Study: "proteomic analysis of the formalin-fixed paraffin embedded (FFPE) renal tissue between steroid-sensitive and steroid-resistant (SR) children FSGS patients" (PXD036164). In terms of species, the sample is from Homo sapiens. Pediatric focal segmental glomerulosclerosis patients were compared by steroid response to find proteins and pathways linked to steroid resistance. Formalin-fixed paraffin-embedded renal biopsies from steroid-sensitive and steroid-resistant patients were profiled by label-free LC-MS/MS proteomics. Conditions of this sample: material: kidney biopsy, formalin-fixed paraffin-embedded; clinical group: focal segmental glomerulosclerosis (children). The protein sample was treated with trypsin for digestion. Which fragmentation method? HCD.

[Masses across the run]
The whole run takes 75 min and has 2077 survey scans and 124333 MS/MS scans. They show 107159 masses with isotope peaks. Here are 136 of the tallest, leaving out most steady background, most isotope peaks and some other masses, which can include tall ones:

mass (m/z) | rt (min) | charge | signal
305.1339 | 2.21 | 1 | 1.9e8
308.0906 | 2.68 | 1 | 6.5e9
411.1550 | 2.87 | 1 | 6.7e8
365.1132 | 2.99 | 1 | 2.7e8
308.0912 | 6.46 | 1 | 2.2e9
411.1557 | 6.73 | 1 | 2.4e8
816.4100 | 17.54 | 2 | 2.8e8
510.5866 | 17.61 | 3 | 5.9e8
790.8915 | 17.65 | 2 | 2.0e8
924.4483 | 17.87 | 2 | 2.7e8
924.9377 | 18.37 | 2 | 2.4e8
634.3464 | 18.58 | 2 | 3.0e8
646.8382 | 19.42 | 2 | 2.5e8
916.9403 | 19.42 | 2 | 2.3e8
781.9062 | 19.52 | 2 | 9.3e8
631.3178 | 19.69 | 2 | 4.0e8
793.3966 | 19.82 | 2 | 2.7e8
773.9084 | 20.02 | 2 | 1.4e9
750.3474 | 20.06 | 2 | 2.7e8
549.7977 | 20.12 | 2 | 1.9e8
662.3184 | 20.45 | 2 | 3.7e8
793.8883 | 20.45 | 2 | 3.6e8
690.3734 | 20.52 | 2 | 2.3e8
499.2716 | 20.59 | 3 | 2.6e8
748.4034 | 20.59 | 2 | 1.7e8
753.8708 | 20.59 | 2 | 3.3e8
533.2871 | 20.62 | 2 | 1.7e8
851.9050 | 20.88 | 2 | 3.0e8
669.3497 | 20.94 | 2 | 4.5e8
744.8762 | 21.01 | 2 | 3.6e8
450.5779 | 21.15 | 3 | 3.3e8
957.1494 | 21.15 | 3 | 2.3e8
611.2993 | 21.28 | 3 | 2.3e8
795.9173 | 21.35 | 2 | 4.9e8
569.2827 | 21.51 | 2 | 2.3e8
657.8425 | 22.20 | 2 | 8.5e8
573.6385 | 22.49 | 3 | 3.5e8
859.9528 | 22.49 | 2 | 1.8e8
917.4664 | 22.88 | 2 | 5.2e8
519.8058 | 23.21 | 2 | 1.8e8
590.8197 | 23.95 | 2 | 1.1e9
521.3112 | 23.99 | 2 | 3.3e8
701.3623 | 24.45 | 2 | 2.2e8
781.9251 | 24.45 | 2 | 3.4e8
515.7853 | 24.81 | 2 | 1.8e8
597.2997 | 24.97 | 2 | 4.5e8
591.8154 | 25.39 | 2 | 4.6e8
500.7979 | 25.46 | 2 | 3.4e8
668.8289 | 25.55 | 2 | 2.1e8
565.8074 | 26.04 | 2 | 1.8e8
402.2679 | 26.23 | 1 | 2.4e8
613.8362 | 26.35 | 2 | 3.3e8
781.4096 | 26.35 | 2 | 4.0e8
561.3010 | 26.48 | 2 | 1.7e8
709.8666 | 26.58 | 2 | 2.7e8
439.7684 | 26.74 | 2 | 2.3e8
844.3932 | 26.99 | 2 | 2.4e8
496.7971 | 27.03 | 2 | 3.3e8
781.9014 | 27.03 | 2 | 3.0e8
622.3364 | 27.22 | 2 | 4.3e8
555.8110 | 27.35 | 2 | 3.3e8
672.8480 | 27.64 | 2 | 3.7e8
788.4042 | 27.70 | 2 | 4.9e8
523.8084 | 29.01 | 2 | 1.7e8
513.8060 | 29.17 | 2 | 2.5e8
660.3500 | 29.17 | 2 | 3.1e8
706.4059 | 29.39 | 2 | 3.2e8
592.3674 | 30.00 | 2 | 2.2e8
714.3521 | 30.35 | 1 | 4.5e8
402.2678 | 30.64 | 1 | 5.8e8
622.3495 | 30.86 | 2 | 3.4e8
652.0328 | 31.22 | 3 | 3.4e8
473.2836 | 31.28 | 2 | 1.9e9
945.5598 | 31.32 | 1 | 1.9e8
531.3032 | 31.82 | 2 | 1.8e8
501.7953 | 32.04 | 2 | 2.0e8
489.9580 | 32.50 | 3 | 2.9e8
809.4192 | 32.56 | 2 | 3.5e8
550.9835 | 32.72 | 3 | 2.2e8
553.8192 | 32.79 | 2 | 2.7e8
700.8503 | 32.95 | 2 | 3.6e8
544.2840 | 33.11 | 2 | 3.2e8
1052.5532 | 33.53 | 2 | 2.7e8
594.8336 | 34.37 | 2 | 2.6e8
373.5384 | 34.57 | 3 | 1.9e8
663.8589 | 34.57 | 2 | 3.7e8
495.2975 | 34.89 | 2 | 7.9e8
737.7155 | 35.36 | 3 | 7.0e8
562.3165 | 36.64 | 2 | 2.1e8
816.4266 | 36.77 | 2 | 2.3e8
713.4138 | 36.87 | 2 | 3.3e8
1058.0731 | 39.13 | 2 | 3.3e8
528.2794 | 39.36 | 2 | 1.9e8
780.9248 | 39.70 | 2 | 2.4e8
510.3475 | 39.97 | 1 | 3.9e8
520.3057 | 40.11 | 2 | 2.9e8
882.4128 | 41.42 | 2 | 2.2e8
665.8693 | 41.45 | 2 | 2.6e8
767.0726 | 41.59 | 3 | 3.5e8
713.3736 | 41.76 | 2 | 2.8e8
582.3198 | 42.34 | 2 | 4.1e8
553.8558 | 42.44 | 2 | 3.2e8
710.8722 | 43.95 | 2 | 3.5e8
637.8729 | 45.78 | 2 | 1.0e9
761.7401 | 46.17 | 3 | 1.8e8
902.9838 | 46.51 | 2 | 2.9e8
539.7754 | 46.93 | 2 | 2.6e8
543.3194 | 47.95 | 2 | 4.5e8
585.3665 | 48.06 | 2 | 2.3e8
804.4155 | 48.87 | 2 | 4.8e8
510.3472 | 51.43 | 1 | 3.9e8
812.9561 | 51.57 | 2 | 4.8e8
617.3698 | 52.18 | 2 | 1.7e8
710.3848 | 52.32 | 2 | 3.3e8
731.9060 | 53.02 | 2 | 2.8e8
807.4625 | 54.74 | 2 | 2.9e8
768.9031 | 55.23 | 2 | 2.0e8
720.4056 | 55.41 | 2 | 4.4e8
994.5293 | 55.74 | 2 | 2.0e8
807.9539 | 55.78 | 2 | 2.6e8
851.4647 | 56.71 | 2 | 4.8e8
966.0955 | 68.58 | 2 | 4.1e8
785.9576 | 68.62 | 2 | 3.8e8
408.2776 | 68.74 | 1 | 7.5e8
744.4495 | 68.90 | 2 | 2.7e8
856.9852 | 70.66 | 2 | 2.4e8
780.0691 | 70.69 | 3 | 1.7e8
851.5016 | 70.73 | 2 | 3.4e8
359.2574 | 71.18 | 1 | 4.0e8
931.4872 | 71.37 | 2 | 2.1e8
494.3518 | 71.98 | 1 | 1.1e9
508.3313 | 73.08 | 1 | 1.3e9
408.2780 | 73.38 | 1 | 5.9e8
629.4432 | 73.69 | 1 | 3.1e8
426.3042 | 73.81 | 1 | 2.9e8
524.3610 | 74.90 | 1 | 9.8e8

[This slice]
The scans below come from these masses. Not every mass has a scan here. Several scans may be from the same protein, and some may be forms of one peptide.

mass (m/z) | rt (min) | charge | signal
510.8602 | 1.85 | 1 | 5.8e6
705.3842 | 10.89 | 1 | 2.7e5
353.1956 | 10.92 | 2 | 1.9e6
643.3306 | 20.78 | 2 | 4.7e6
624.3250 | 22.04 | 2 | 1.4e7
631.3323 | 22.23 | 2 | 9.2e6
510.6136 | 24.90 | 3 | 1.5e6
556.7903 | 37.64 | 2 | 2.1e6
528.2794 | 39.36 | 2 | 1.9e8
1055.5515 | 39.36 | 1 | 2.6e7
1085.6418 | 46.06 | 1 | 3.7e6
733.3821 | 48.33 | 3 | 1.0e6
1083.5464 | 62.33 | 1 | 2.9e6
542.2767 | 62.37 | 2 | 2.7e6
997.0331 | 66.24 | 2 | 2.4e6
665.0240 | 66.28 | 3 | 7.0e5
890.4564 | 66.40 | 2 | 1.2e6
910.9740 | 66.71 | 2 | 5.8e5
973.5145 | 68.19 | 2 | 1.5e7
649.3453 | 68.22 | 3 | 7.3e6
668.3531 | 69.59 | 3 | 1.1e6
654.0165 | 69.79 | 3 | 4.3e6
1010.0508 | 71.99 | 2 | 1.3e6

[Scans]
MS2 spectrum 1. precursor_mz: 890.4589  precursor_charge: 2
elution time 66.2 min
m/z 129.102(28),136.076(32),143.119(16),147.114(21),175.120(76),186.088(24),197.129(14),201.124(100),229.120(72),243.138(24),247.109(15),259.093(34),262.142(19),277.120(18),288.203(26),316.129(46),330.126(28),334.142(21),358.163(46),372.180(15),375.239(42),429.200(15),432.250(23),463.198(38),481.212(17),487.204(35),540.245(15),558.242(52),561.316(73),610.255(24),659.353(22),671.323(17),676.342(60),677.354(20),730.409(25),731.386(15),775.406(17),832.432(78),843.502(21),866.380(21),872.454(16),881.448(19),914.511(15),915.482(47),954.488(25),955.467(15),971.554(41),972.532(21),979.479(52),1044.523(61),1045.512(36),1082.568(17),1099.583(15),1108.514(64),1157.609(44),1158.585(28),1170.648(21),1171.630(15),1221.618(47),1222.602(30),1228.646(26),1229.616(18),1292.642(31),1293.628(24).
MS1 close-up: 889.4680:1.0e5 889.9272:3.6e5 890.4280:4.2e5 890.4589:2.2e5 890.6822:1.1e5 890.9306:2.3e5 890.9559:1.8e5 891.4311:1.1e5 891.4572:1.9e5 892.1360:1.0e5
Annotation:
m/z 147.114: y1 +K
m/z 262.142: y2 +D
m/z 432.250: y4 +AV
m/z 730.409: y7 +ANI
m/z 843.502: y8 +L
m/z 971.554: y10 +GA
m/z 1170.648: y12 +AQ
m/z 247.109: b2 +[+27.9949]-FA
m/z 334.142: b3 +S
m/z 481.212: b4 +F
m/z 610.255: b5 +E
m/z 866.380: b8 +AQG
m/z 129.102: y1-H2O
m/z 316.129: b3-H2O
m/z 463.198: b4-H2O
m/z 881.448: precursor-H2O 2+
Best hit: [+27.9949]-FASFEAQGALANIAVDK
Assignment confidence: 0.90
Source protein: HLA class II histocompatibility antigen, DR alpha chain (HLA-DRA, P01903)

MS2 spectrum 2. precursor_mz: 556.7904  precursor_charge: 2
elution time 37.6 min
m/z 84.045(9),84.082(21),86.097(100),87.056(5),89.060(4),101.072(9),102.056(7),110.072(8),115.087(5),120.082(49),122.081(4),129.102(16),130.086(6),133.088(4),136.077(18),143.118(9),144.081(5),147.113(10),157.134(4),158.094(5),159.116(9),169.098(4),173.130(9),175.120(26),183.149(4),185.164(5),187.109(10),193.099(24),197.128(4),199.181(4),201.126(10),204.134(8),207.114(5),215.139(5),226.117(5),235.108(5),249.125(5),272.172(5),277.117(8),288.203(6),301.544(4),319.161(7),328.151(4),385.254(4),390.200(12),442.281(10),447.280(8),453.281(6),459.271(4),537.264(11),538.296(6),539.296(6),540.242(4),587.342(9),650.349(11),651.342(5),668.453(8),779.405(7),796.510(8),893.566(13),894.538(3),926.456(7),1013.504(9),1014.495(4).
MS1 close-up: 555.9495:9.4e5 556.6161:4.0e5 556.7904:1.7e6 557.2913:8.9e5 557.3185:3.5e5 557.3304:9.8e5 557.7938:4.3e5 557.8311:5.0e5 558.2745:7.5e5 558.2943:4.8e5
Annotation:
m/z 147.113: y1 +K
m/z 319.161: y2 +D[+57.0215]
m/z 390.200: y3 +A
m/z 537.264: y4 +F
m/z 650.349: y5 +L
m/z 779.405: y6 +E
m/z 926.456: y7 +F
m/z 1013.504: y8 +S
m/z 187.109: b2 +VS
m/z 129.102: y1-H2O
m/z 130.086: y1-NH3
m/z 169.098: b2-H2O
m/z 84.045: Imm-E-H2O
m/z 84.082: Imm-K-NH3
m/z 86.097: Imm-L/I
m/z 102.056: Imm-E
m/z 120.082: Imm-F
Best hit: VSFELFAD[+57.0215]K
Assignment confidence: 0.75
Close rivals: none of these, 0.25
Source protein: Peptidyl-prolyl cis-trans isomerase A (PPIA, P62937), if the peptide is right

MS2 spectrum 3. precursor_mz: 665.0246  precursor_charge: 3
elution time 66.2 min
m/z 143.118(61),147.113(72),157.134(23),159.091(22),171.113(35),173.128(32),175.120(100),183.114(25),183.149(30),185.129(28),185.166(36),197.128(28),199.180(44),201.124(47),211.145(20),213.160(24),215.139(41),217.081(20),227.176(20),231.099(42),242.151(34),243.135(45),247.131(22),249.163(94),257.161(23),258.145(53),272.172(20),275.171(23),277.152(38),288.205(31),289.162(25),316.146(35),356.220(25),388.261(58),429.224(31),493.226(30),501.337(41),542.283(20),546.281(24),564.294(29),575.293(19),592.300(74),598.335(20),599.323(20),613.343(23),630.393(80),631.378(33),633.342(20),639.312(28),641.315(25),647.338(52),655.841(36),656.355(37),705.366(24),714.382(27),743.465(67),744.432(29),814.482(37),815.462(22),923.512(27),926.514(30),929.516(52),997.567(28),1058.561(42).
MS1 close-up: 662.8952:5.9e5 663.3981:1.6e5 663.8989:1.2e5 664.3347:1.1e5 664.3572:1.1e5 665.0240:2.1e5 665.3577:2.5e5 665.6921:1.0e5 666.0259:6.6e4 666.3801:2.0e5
Annotation:
m/z 147.113: y1 +K
m/z 275.171: y2 +Q
m/z 388.261: y3 +L
m/z 501.337: y4 +I
m/z 630.393: y5 +E
m/z 743.465: y6 +L
m/z 929.516: y8 +DA
m/z 1058.561: y9 +E
m/z 277.152: b2 +YI
m/z 493.226: b4 +TD
m/z 592.300: b5 +V
m/z 257.161: y2-H2O
m/z 258.145: y2-NH3
m/z 249.163: a2
m/z 356.220: LEI internal
Best hit: YITDVLTEEDALEILQK
Assignment confidence: 0.99
Source protein: Mitochondrial enolase superfamily member 1 (ENOSF1, Q7L5Y1)

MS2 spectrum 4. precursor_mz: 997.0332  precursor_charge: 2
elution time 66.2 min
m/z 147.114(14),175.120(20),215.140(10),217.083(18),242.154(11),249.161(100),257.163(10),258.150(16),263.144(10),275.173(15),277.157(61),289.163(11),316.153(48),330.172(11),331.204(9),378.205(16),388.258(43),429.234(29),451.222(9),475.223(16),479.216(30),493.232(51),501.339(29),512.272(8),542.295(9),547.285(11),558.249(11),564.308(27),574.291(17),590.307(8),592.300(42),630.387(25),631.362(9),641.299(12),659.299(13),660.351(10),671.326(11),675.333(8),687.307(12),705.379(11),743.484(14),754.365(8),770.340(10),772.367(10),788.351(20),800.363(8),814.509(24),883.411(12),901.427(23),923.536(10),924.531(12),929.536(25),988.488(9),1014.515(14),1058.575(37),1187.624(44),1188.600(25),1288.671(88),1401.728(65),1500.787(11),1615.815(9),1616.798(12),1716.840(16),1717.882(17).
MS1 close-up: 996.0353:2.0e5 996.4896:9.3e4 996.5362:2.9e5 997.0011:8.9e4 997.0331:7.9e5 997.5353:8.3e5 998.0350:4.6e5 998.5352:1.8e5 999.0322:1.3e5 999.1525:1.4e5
The same neutral mass as scan 3, at another charge and at about the same time. Recurring here: scan 3's b5, y1, y2, y3, y4, y5, y8 and y9.
Annotation:
m/z 147.114: y1 +K
m/z 275.173: y2 +Q
m/z 388.258: y3 +L
m/z 501.339: y4 +I
m/z 630.387: y5 +E
m/z 814.509: y7 +AL
m/z 929.536: y8 +D
m/z 1058.575: y9 +E
m/z 1187.624: y10 +E
m/z 1288.671: y11 +T
m/z 277.157: b2 +YI
m/z 378.205: b3 +T
m/z 493.232: b4 +D
m/z 592.300: b5 +V
m/z 705.379: b6 +L
m/z 257.163: y2-H2O
m/z 475.223: b4-H2O
m/z 574.291: b5-H2O
m/z 249.161: a2
m/z 564.308: a5
m/z 215.140: IT internal
m/z 217.083: TD internal
m/z 316.153: TDV internal
m/z 429.234: ITDV internal
Best hit: YITDVLTEEDALEILQK
Assignment confidence: 0.99
Source protein: Mitochondrial enolase superfamily member 1 (ENOSF1, Q7L5Y1)

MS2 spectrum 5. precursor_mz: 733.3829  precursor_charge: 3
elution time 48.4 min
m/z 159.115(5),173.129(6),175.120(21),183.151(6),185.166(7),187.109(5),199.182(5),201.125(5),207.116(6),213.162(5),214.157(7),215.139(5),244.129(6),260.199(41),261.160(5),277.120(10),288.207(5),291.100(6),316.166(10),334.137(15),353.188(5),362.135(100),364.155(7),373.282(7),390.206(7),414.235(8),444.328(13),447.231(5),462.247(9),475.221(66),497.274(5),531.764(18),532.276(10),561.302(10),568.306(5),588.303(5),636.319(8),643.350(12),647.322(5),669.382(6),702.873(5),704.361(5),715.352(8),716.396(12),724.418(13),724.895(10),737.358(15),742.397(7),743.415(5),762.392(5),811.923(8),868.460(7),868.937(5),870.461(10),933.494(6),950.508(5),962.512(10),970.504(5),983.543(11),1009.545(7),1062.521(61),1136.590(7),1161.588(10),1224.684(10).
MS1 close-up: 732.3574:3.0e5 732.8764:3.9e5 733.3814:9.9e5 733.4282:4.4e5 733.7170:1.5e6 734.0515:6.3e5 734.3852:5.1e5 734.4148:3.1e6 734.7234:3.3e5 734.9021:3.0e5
Annotation:
m/z 175.120: y1 +R
m/z 636.319: y5
m/z 737.358: y6 +T
m/z 1062.521: y8 +PK[+100.0160]
m/z 531.764: y8 2+
m/z 1161.588: y9 +V
m/z 702.873: y11 2+ +DK
m/z 811.923: y13 2+ +FA
m/z 868.460: y14 2+ +L
m/z 187.109: b2 +VS
m/z 1136.590: b10
m/z 316.166: b3-H2O
m/z 159.115: a2
m/z 364.155: SFE internal
m/z 390.206: FEL internal
m/z 414.235: ADKV internal
Best hit: VSFELFADKVPK[+100.0160]TAENFR
Assignment confidence: 0.85
Close rivals: none of these, 0.15
Source protein: Peptidyl-prolyl cis-trans isomerase A (PPIA, P62937)

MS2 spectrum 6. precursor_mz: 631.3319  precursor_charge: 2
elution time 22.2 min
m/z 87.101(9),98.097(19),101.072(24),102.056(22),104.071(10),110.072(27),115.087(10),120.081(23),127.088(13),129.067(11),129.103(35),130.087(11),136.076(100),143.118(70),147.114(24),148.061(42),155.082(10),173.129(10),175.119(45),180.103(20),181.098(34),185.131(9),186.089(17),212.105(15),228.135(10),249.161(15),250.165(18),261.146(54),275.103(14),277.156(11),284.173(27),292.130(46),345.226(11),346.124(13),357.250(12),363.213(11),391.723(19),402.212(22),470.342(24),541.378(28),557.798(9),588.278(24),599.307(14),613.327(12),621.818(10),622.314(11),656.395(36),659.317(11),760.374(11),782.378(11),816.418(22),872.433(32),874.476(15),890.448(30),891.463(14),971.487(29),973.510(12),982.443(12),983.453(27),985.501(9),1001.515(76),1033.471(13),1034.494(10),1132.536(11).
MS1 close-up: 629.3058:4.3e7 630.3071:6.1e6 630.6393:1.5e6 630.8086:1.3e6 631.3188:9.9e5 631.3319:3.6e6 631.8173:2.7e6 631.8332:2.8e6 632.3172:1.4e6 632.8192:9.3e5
Annotation:
m/z 148.061: y1 +E
m/z 261.146: y2 +L
m/z 357.250: b3 +K[+14.0157]IT
m/z 470.342: b4 +I
m/z 541.378: b5 +A
m/z 656.395: b6 +D
m/z 816.418: b7 +C[+57.0215]
m/z 1001.515: b9 +GQ
m/z 557.798: b10 2+ +L
m/z 973.510: a9
m/z 622.314: precursor-H2O 2+
m/z 101.072: Imm-Q
m/z 102.056: Imm-E
Best hit: K[+14.0157]ITIADC[+57.0215]GQLE
Assignment confidence: 0.85
Close rivals: none of these, 0.15
Source protein: Peptidyl-prolyl cis-trans isomerase A (PPIA, P62937)

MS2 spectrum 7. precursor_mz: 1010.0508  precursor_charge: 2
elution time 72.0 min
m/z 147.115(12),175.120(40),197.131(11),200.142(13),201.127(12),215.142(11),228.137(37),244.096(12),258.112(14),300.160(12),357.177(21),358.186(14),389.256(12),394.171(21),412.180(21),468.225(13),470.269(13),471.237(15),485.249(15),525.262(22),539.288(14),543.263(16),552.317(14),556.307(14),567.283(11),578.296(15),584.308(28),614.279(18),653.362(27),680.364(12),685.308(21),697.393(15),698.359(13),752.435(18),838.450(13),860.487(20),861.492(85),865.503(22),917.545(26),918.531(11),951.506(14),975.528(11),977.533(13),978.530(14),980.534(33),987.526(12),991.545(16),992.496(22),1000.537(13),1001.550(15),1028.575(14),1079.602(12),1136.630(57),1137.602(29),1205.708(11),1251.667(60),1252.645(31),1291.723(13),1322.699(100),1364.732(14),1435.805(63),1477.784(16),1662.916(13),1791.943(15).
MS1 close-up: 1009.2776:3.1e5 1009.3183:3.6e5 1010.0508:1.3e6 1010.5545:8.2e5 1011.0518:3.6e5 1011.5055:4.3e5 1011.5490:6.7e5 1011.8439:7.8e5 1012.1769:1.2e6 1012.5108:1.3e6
Annotation:
m/z 175.120: y1 +R
m/z 389.256: y3 +IT
m/z 552.317: y4 +Y
m/z 653.362: y5 +T
m/z 752.435: y6 +V
m/z 865.503: y7 +L
m/z 980.534: y8 +D
m/z 1079.602: y9 +V
m/z 1136.630: y10 +G
m/z 1251.667: y11 +N[+0.9840]
m/z 1322.699: y12 +A
m/z 1435.805: y13 +L
m/z 1662.916: y15 +NL
m/z 1791.943: y16 +E
m/z 228.137: b2 +VQ
m/z 357.177: b3 +E
m/z 584.308: b5 +NL
m/z 697.393: b6 +L
m/z 951.506: y17-H2O 2+
m/z 567.283: b5-NH3
m/z 680.364: b6-NH3
m/z 200.142: a2
m/z 556.307: a5
m/z 244.096: EN internal
m/z 258.112: QE internal
Best hit: VQENLLAN[+0.9840]GVDLVTYITR
Assignment confidence: 0.99
Source protein: V-type proton ATPase subunit C 1 (ATP6V1C1, P21283)

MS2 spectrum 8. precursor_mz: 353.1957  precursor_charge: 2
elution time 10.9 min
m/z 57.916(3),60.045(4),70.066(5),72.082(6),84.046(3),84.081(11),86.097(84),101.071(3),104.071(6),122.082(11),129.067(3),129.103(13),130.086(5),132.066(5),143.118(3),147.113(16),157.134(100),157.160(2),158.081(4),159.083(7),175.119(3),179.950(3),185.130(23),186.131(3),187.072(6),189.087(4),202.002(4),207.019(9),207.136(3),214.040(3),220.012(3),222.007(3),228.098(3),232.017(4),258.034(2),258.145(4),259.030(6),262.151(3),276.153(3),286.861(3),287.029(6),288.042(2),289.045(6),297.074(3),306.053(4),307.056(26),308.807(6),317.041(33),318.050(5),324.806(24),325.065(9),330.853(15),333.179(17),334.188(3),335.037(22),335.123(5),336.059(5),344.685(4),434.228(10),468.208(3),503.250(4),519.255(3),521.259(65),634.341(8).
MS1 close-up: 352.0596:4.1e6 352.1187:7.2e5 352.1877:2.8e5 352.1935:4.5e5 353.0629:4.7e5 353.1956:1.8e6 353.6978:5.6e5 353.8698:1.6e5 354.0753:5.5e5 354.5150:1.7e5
Annotation:
m/z 147.113: y1 +K
m/z 276.153: y2 +E
m/z 333.179: y3 +G
m/z 434.228: y4 +T
m/z 521.259: y5 +S
m/z 634.341: y6 +L
m/z 185.130: b2 +AL
m/z 129.103: y1-H2O
m/z 130.086: y1-NH3
m/z 258.145: y2-H2O
m/z 503.250: y5-H2O
m/z 157.134: a2
m/z 344.685: precursor-NH3 2+
m/z 187.072: GE internal
m/z 189.087: ST internal
m/z 60.045: Imm-S
m/z 84.046: Imm-E-H2O
m/z 84.081: Imm-K-NH3
m/z 86.097: Imm-L/I
m/z 186.131: b2 iso1
Best hit: ALSTGEK
Assignment confidence: 0.99
Source protein: Peptidyl-prolyl cis-trans isomerase A (PPIA, P62937) (or a close relative)

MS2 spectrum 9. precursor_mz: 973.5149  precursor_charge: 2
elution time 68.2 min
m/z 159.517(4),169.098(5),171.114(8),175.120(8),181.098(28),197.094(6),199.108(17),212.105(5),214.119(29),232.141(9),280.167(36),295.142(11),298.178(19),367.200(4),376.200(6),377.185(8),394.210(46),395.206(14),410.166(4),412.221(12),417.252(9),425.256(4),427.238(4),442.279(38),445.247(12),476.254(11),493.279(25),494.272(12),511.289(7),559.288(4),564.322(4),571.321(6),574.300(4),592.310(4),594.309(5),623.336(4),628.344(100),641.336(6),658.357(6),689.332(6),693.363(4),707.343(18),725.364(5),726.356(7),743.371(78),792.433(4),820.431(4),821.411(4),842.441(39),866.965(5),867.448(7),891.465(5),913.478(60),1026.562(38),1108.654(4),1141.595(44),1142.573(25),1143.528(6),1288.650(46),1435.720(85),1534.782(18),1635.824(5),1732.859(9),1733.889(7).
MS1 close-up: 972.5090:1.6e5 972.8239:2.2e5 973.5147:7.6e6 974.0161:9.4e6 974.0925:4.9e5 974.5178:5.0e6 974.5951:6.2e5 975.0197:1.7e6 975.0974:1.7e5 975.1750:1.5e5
Annotation:
m/z 175.120: y1 +R
m/z 232.141: y2 +G
m/z 442.279: y4 +PL
m/z 571.321: y5 +E
m/z 628.344: y6 +G
m/z 743.371: y7 +D
m/z 842.441: y8 +V
m/z 913.478: y9 +A
m/z 1026.562: y10 +I
m/z 1141.595: y11 +D
m/z 1288.650: y12 +F
m/z 1435.720: y13 +F
m/z 1534.782: y14 +V
m/z 1635.824: y15 +T
m/z 214.119: b2 +VN
m/z 412.221: b4 +PT
m/z 511.289: b5 +V
m/z 658.357: b6 +F
m/z 425.256: y4-NH3
m/z 725.364: y7-H2O
m/z 197.094: b2-NH3
m/z 394.210: b4-H2O
m/z 493.279: b5-H2O
m/z 641.336: b6-NH3
m/z 171.114: AV internal
m/z 181.098: PT-H2O internal
m/z 199.108: PT internal
m/z 212.105: NP internal
m/z 280.167: PTV-H2O internal
m/z 298.178: PTV internal
m/z 445.247: PTVF internal
m/z 707.343: PTVFFD internal
Best hit: VNPTVFFDIAVDGEPLGR
Assignment confidence: 0.99
Source protein: Peptidyl-prolyl cis-trans isomerase A (PPIA, P62937)

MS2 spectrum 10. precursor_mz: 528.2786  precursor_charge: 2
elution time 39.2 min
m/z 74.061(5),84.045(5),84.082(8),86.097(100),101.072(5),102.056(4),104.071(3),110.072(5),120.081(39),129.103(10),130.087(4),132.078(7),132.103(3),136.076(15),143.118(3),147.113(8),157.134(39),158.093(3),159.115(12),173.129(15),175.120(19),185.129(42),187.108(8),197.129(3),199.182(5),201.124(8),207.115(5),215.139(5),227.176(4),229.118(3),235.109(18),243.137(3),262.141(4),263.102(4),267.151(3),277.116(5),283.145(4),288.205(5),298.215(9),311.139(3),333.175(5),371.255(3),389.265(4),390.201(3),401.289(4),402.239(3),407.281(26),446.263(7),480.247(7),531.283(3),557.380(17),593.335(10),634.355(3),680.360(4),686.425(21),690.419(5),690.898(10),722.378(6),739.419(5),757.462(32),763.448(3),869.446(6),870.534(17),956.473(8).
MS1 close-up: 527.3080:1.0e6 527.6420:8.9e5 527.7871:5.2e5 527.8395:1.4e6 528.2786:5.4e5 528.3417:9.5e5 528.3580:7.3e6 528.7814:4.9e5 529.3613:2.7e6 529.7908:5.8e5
Annotation:
m/z 147.113: y1 +K
m/z 262.141: y2 +D
m/z 333.175: y3 +A
m/z 480.247: y4 +F
m/z 593.335: y5 +L
m/z 722.378: y6 +E
m/z 869.446: y7 +F
m/z 956.473: y8 +S
m/z 187.108: b2 +VS
m/z 129.103: y1-H2O
m/z 130.087: y1-NH3
m/z 159.115: a2
m/z 390.201: FEL internal
m/z 84.045: Imm-E-H2O
m/z 84.082: Imm-K-NH3
m/z 86.097: Imm-L/I
m/z 102.056: Imm-E
m/z 120.081: Imm-F
Best hit: VSFELFADK
Assignment confidence: 0.99
Source protein: Peptidyl-prolyl cis-trans isomerase A (PPIA, P62937)
Further peaks fit a co-eluting peptide: ALLAEGVILR [z=2] - y1 175.120, b2 185.129, y2 288.205, b3 298.215, y3 401.289, y5 557.380, y6 686.425, y7 757.462

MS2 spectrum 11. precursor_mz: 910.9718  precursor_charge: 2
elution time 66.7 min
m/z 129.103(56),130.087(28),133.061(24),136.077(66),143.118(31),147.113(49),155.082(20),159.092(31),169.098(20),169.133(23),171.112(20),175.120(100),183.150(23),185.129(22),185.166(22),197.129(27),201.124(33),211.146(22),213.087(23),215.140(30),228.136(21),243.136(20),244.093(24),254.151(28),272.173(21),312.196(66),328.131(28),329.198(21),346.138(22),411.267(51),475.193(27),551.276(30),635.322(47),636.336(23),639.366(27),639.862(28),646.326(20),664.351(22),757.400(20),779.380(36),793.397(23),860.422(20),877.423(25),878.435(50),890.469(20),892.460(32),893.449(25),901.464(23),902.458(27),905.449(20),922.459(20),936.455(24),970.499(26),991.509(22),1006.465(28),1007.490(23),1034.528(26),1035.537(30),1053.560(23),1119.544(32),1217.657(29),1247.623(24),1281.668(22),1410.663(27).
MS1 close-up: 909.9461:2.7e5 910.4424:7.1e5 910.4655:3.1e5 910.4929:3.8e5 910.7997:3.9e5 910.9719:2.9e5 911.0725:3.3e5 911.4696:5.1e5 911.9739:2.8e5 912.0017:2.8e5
Annotation:
m/z 175.120: y1 +R
m/z 635.322: y5
m/z 877.423: y7 +NQ
m/z 1006.465: y8 +E
m/z 1119.544: y9 +L
m/z 1247.623: y10 +Q
m/z 1410.663: y11 +Y
m/z 312.196: b3 +[+27.9949]-GLI
m/z 411.267: b4 +V
m/z 551.276: y9-H2O 2+
m/z 171.112: a2
m/z 902.458: precursor-NH3 2+
m/z 136.077: Imm-Y
Best hit: [+27.9949]-GLIVYQLENQPSEFR
Assignment confidence: 0.80
Close rivals: none of these, 0.20
Source protein: mRNA export factor RAE1 (RAE1, P78406), if the peptide is right

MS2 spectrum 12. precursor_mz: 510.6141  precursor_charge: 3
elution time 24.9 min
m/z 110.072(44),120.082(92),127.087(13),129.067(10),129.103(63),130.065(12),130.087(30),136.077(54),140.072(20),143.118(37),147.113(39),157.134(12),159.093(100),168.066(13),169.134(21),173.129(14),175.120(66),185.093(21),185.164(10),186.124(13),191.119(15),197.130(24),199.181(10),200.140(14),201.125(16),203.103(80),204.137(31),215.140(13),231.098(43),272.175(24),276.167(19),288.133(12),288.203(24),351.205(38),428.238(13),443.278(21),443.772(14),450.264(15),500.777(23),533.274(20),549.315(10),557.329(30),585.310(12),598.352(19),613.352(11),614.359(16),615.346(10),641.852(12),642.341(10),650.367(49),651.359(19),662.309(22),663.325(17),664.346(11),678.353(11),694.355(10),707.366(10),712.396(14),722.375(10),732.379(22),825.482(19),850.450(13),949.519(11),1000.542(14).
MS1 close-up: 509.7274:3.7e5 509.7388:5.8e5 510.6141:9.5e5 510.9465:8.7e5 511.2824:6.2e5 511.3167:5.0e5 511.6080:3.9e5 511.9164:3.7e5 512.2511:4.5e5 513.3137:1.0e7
Annotation: no ion series assigned
Best hit: none found

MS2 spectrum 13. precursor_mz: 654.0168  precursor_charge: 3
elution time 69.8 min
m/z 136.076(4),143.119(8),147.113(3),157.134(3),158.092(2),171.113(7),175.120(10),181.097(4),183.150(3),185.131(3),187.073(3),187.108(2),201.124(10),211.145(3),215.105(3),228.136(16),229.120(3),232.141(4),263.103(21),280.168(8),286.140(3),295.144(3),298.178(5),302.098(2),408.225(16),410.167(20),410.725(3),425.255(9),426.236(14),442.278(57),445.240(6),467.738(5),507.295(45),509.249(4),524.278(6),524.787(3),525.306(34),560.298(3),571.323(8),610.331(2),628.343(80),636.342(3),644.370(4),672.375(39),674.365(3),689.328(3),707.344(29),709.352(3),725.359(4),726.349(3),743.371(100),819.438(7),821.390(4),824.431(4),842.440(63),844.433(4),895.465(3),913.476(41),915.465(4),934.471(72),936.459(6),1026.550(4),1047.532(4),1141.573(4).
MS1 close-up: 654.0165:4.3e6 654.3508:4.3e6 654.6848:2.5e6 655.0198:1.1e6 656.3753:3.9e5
Annotation: no ion series assigned
Best hit: no confident match

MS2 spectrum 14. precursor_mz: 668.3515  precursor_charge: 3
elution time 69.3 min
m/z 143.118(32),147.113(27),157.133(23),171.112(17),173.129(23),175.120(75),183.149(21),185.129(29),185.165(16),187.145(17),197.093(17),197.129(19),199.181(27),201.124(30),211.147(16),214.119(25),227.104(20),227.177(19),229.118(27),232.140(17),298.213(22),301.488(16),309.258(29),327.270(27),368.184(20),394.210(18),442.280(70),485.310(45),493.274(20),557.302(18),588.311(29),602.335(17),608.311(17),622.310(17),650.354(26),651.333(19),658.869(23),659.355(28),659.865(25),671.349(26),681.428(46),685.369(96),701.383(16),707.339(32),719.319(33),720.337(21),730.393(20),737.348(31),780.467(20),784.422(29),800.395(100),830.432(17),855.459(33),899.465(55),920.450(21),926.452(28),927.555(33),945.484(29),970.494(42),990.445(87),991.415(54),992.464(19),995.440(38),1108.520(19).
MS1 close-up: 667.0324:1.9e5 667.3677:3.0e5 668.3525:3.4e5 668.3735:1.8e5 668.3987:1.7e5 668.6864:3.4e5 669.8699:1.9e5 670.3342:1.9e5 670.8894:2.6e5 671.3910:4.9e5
Relative to scan 9, this peptide measures about 57.02 Da heavier. Recurring here: that scan's b2, y1, y2 and y4. Shifted by that mass: that scan's y6 to 685.369, y7 to 800.395, y8 to 899.465, y9 to 970.494.
Annotation:
m/z 175.120: y1 +R
m/z 232.140: y2 +G
m/z 442.280: y4 +PL
m/z 685.369: y6 +GE[+57.0215]
m/z 800.395: y7 +D
m/z 899.465: y8 +V
m/z 970.494: y9 +A
m/z 214.119: b2 +VN
m/z 920.450: b8
m/z 197.093: b2-NH3
m/z 394.210: b4-H2O
m/z 493.274: b5-H2O
m/z 707.339: PTVFFD internal
Best hit: VNPTVFFDIAVDGE[+57.0215]PLGR
Assignment confidence: 0.75
Close rivals: none of these, 0.25
Source protein: Peptidyl-prolyl cis-trans isomerase A (PPIA, P62937), if the peptide is right

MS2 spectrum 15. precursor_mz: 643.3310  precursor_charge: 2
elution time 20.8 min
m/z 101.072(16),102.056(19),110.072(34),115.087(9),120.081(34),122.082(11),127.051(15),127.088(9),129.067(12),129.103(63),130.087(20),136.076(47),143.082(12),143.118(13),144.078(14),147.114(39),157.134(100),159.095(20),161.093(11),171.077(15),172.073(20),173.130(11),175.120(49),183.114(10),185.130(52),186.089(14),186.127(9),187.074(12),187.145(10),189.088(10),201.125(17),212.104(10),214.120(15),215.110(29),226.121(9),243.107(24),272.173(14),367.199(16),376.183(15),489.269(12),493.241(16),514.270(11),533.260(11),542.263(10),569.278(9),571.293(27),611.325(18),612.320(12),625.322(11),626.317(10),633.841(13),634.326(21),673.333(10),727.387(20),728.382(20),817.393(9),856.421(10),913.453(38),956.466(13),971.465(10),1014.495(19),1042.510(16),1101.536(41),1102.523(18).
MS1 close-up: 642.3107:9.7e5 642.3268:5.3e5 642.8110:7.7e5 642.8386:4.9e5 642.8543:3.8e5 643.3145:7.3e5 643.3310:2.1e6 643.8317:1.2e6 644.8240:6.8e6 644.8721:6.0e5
Against scan 8, this peptide measures about 580.27 Da heavier. Recurring here: that scan's b2 and y1. Shifted by that mass: scan 8's y2 to 856.421 (y7 here), y3 to 913.453 (y8 here), y4 to 1014.495 (y9 here), y5 to 1101.536 (y10 here).
Annotation:
m/z 147.114: y1 +K
m/z 367.199: y3 +GY
m/z 514.270: y4 +F
m/z 571.293: y5 +G
m/z 727.387: y6 +K[+27.9949]
m/z 856.421: y7 +E
m/z 913.453: y8 +G
m/z 1014.495: y9 +T
m/z 1101.536: y10 +S
m/z 185.130: b2 +AL
m/z 129.103: y1-H2O
m/z 130.087: y1-NH3
m/z 542.263: y10-H2O 2+
m/z 157.134: a2
m/z 634.326: precursor-H2O 2+
m/z 161.093: ST-CO internal
m/z 171.077: ST-H2O internal
m/z 173.130: LS-CO internal
m/z 183.114: LS-H2O internal
m/z 186.127: K[+27.9949]G-CO internal
m/z 187.074: GE internal
m/z 189.088: ST internal
m/z 201.125: LS internal
m/z 214.120: K[+27.9949]G internal
m/z 102.056: Imm-E
m/z 120.081: Imm-F
m/z 136.076: Imm-Y
Best hit: ALSTGEK[+27.9949]GFGYK
Assignment confidence: 0.90
Source protein: Peptidyl-prolyl cis-trans isomerase A (PPIA, P62937)

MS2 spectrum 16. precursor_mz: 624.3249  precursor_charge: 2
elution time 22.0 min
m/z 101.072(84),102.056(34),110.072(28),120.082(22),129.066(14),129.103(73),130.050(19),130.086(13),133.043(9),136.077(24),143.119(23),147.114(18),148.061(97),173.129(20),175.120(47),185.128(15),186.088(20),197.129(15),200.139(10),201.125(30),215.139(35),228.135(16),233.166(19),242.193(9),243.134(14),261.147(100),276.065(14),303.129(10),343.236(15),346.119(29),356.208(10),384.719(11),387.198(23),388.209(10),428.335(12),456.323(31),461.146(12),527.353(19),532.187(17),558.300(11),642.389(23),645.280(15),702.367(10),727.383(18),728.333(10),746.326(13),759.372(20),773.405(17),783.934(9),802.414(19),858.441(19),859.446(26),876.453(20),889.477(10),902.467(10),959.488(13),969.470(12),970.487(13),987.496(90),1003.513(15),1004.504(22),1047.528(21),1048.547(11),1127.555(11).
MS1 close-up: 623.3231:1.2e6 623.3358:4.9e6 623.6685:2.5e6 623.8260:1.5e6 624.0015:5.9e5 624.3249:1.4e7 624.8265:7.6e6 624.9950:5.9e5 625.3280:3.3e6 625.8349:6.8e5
Relative to scan 6, the neutral mass is about 14.01 Da lighter. Recurring here: that scan's y1 and y2. Shifted by that mass: scan 6's b3 to 343.236, b4 to 456.323, b5 to 527.353, b6 to 642.389, b7 to 802.414.
Annotation:
m/z 148.061: y1 +E
m/z 261.147: y2 +L
m/z 343.236: b3 +KIT
m/z 456.323: b4 +I
m/z 527.353: b5 +A
m/z 642.389: b6 +D
m/z 802.414: b7 +C[+57.0215]
m/z 859.446: b8 +G
m/z 987.496: b9 +Q
m/z 130.050: y1-H2O
m/z 243.134: y2-H2O
m/z 969.470: b9-H2O
m/z 970.487: b9-NH3
m/z 346.119: C[+57.0215]GQ internal
m/z 461.146: DC[+57.0215]GQ internal
m/z 101.072: Imm-Q
m/z 102.056: Imm-E
m/z 133.043: Imm-C(cam)
Best hit: KITIADC[+57.0215]GQLE
Assignment confidence: 0.99
Source protein: Peptidyl-prolyl cis-trans isomerase A (PPIA, P62937)

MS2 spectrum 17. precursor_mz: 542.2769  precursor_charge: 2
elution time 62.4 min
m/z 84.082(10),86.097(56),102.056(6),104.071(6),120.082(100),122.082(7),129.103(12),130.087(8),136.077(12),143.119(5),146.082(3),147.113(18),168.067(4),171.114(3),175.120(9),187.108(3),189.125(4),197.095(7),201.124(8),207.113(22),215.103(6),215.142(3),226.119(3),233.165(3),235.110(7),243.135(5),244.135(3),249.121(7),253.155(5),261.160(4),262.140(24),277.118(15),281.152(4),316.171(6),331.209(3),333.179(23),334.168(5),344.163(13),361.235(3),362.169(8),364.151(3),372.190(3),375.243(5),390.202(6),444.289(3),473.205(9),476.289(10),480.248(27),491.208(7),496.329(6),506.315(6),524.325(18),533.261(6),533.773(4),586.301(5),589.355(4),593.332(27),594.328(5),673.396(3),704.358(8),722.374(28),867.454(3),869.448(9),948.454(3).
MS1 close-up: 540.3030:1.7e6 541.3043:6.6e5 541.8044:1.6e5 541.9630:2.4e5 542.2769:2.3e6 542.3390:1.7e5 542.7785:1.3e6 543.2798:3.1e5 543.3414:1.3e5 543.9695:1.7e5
Relative to scan 10, this peptide measures about 28.00 Da heavier. The peaks in common include scan 10's y1, y2, y3, y4, y5, y6 and y7. Shifted by that mass: scan 10's b2 to 215.103.
Annotation:
m/z 147.113: y1 +K
m/z 262.140: y2 +D
m/z 333.179: y3 +A
m/z 480.248: y4 +F
m/z 593.332: y5 +L
m/z 722.374: y6 +E
m/z 869.448: y7 +F
m/z 215.103: b2 +[+27.9949]-VS
m/z 362.169: b3 +F
m/z 491.208: b4 +E
m/z 129.103: y1-H2O
m/z 130.087: y1-NH3
m/z 704.358: y6-H2O
m/z 197.095: b2-H2O
m/z 344.163: b3-H2O
m/z 473.205: b4-H2O
m/z 187.108: a2
m/z 533.261: precursor-H2O 2+
m/z 207.113: SF-CO internal
m/z 215.142: EL-CO internal
m/z 233.165: LF-CO internal
m/z 235.110: SF internal
m/z 243.135: EL internal
m/z 261.160: LF internal
m/z 277.118: FE internal
m/z 364.151: SFE internal
m/z 372.190: FEL-H2O internal
m/z 390.202: FEL internal
m/z 84.082: Imm-K-NH3
m/z 86.097: Imm-L/I
m/z 102.056: Imm-E
m/z 120.082: Imm-F
Best hit: [+27.9949]-VSFELFADK
Assignment confidence: 0.90
Source protein: Peptidyl-prolyl cis-trans isomerase A (PPIA, P62937)

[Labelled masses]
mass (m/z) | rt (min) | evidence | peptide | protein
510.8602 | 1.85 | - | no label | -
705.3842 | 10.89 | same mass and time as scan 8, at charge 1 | ALSTGEK | PPIA (or a close relative)
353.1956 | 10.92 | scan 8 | ALSTGEK | PPIA (or a close relative)
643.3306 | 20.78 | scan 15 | ALSTGEK[+27.9949]GFGYK | PPIA
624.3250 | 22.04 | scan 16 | KITIADC[+57.0215]GQLE | PPIA
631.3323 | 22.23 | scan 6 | K[+14.0157]ITIADC[+57.0215]GQLE | PPIA
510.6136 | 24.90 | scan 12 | no label | -
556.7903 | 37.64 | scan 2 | VSFELFAD[+57.0215]K (uncertain) | PPIA, if the peptide is right
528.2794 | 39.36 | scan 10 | VSFELFADK | PPIA
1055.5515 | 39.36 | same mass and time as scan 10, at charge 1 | VSFELFADK | PPIA
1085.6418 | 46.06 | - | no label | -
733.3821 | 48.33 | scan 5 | VSFELFADKVPK[+100.0160]TAENFR | PPIA
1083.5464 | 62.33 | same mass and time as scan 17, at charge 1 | [+27.9949]-VSFELFADK | PPIA
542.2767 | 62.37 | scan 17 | [+27.9949]-VSFELFADK | PPIA
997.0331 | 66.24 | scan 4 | YITDVLTEEDALEILQK | ENOSF1
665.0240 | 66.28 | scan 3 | YITDVLTEEDALEILQK | ENOSF1
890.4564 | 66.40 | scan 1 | [+27.9949]-FASFEAQGALANIAVDK | HLA-DRA
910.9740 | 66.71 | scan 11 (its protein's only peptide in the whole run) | [+27.9949]-GLIVYQLENQPSEFR (uncertain) | RAE1, if the peptide is right (rests on one peptide)
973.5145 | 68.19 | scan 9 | VNPTVFFDIAVDGEPLGR | PPIA
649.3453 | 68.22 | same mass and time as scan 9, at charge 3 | VNPTVFFDIAVDGEPLGR | PPIA
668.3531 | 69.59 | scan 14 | VNPTVFFDIAVDGE[+57.0215]PLGR (uncertain) | PPIA, if the peptide is right
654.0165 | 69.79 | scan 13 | no label | -
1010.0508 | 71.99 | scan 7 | VQENLLAN[+0.9840]GVDLVTYITR | ATP6V1C1

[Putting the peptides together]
- Scans 5, 6, 8, 9, 10, 15, 16 and 17: 6 peptides of Peptidyl-prolyl cis-trans isomerase A (PPIA, P62937). These scans cover residues 2-49 and 155-165 of its 165 residues. 1 of the peptides could also come from a close relative. Scans 2 and 14 may belong here too.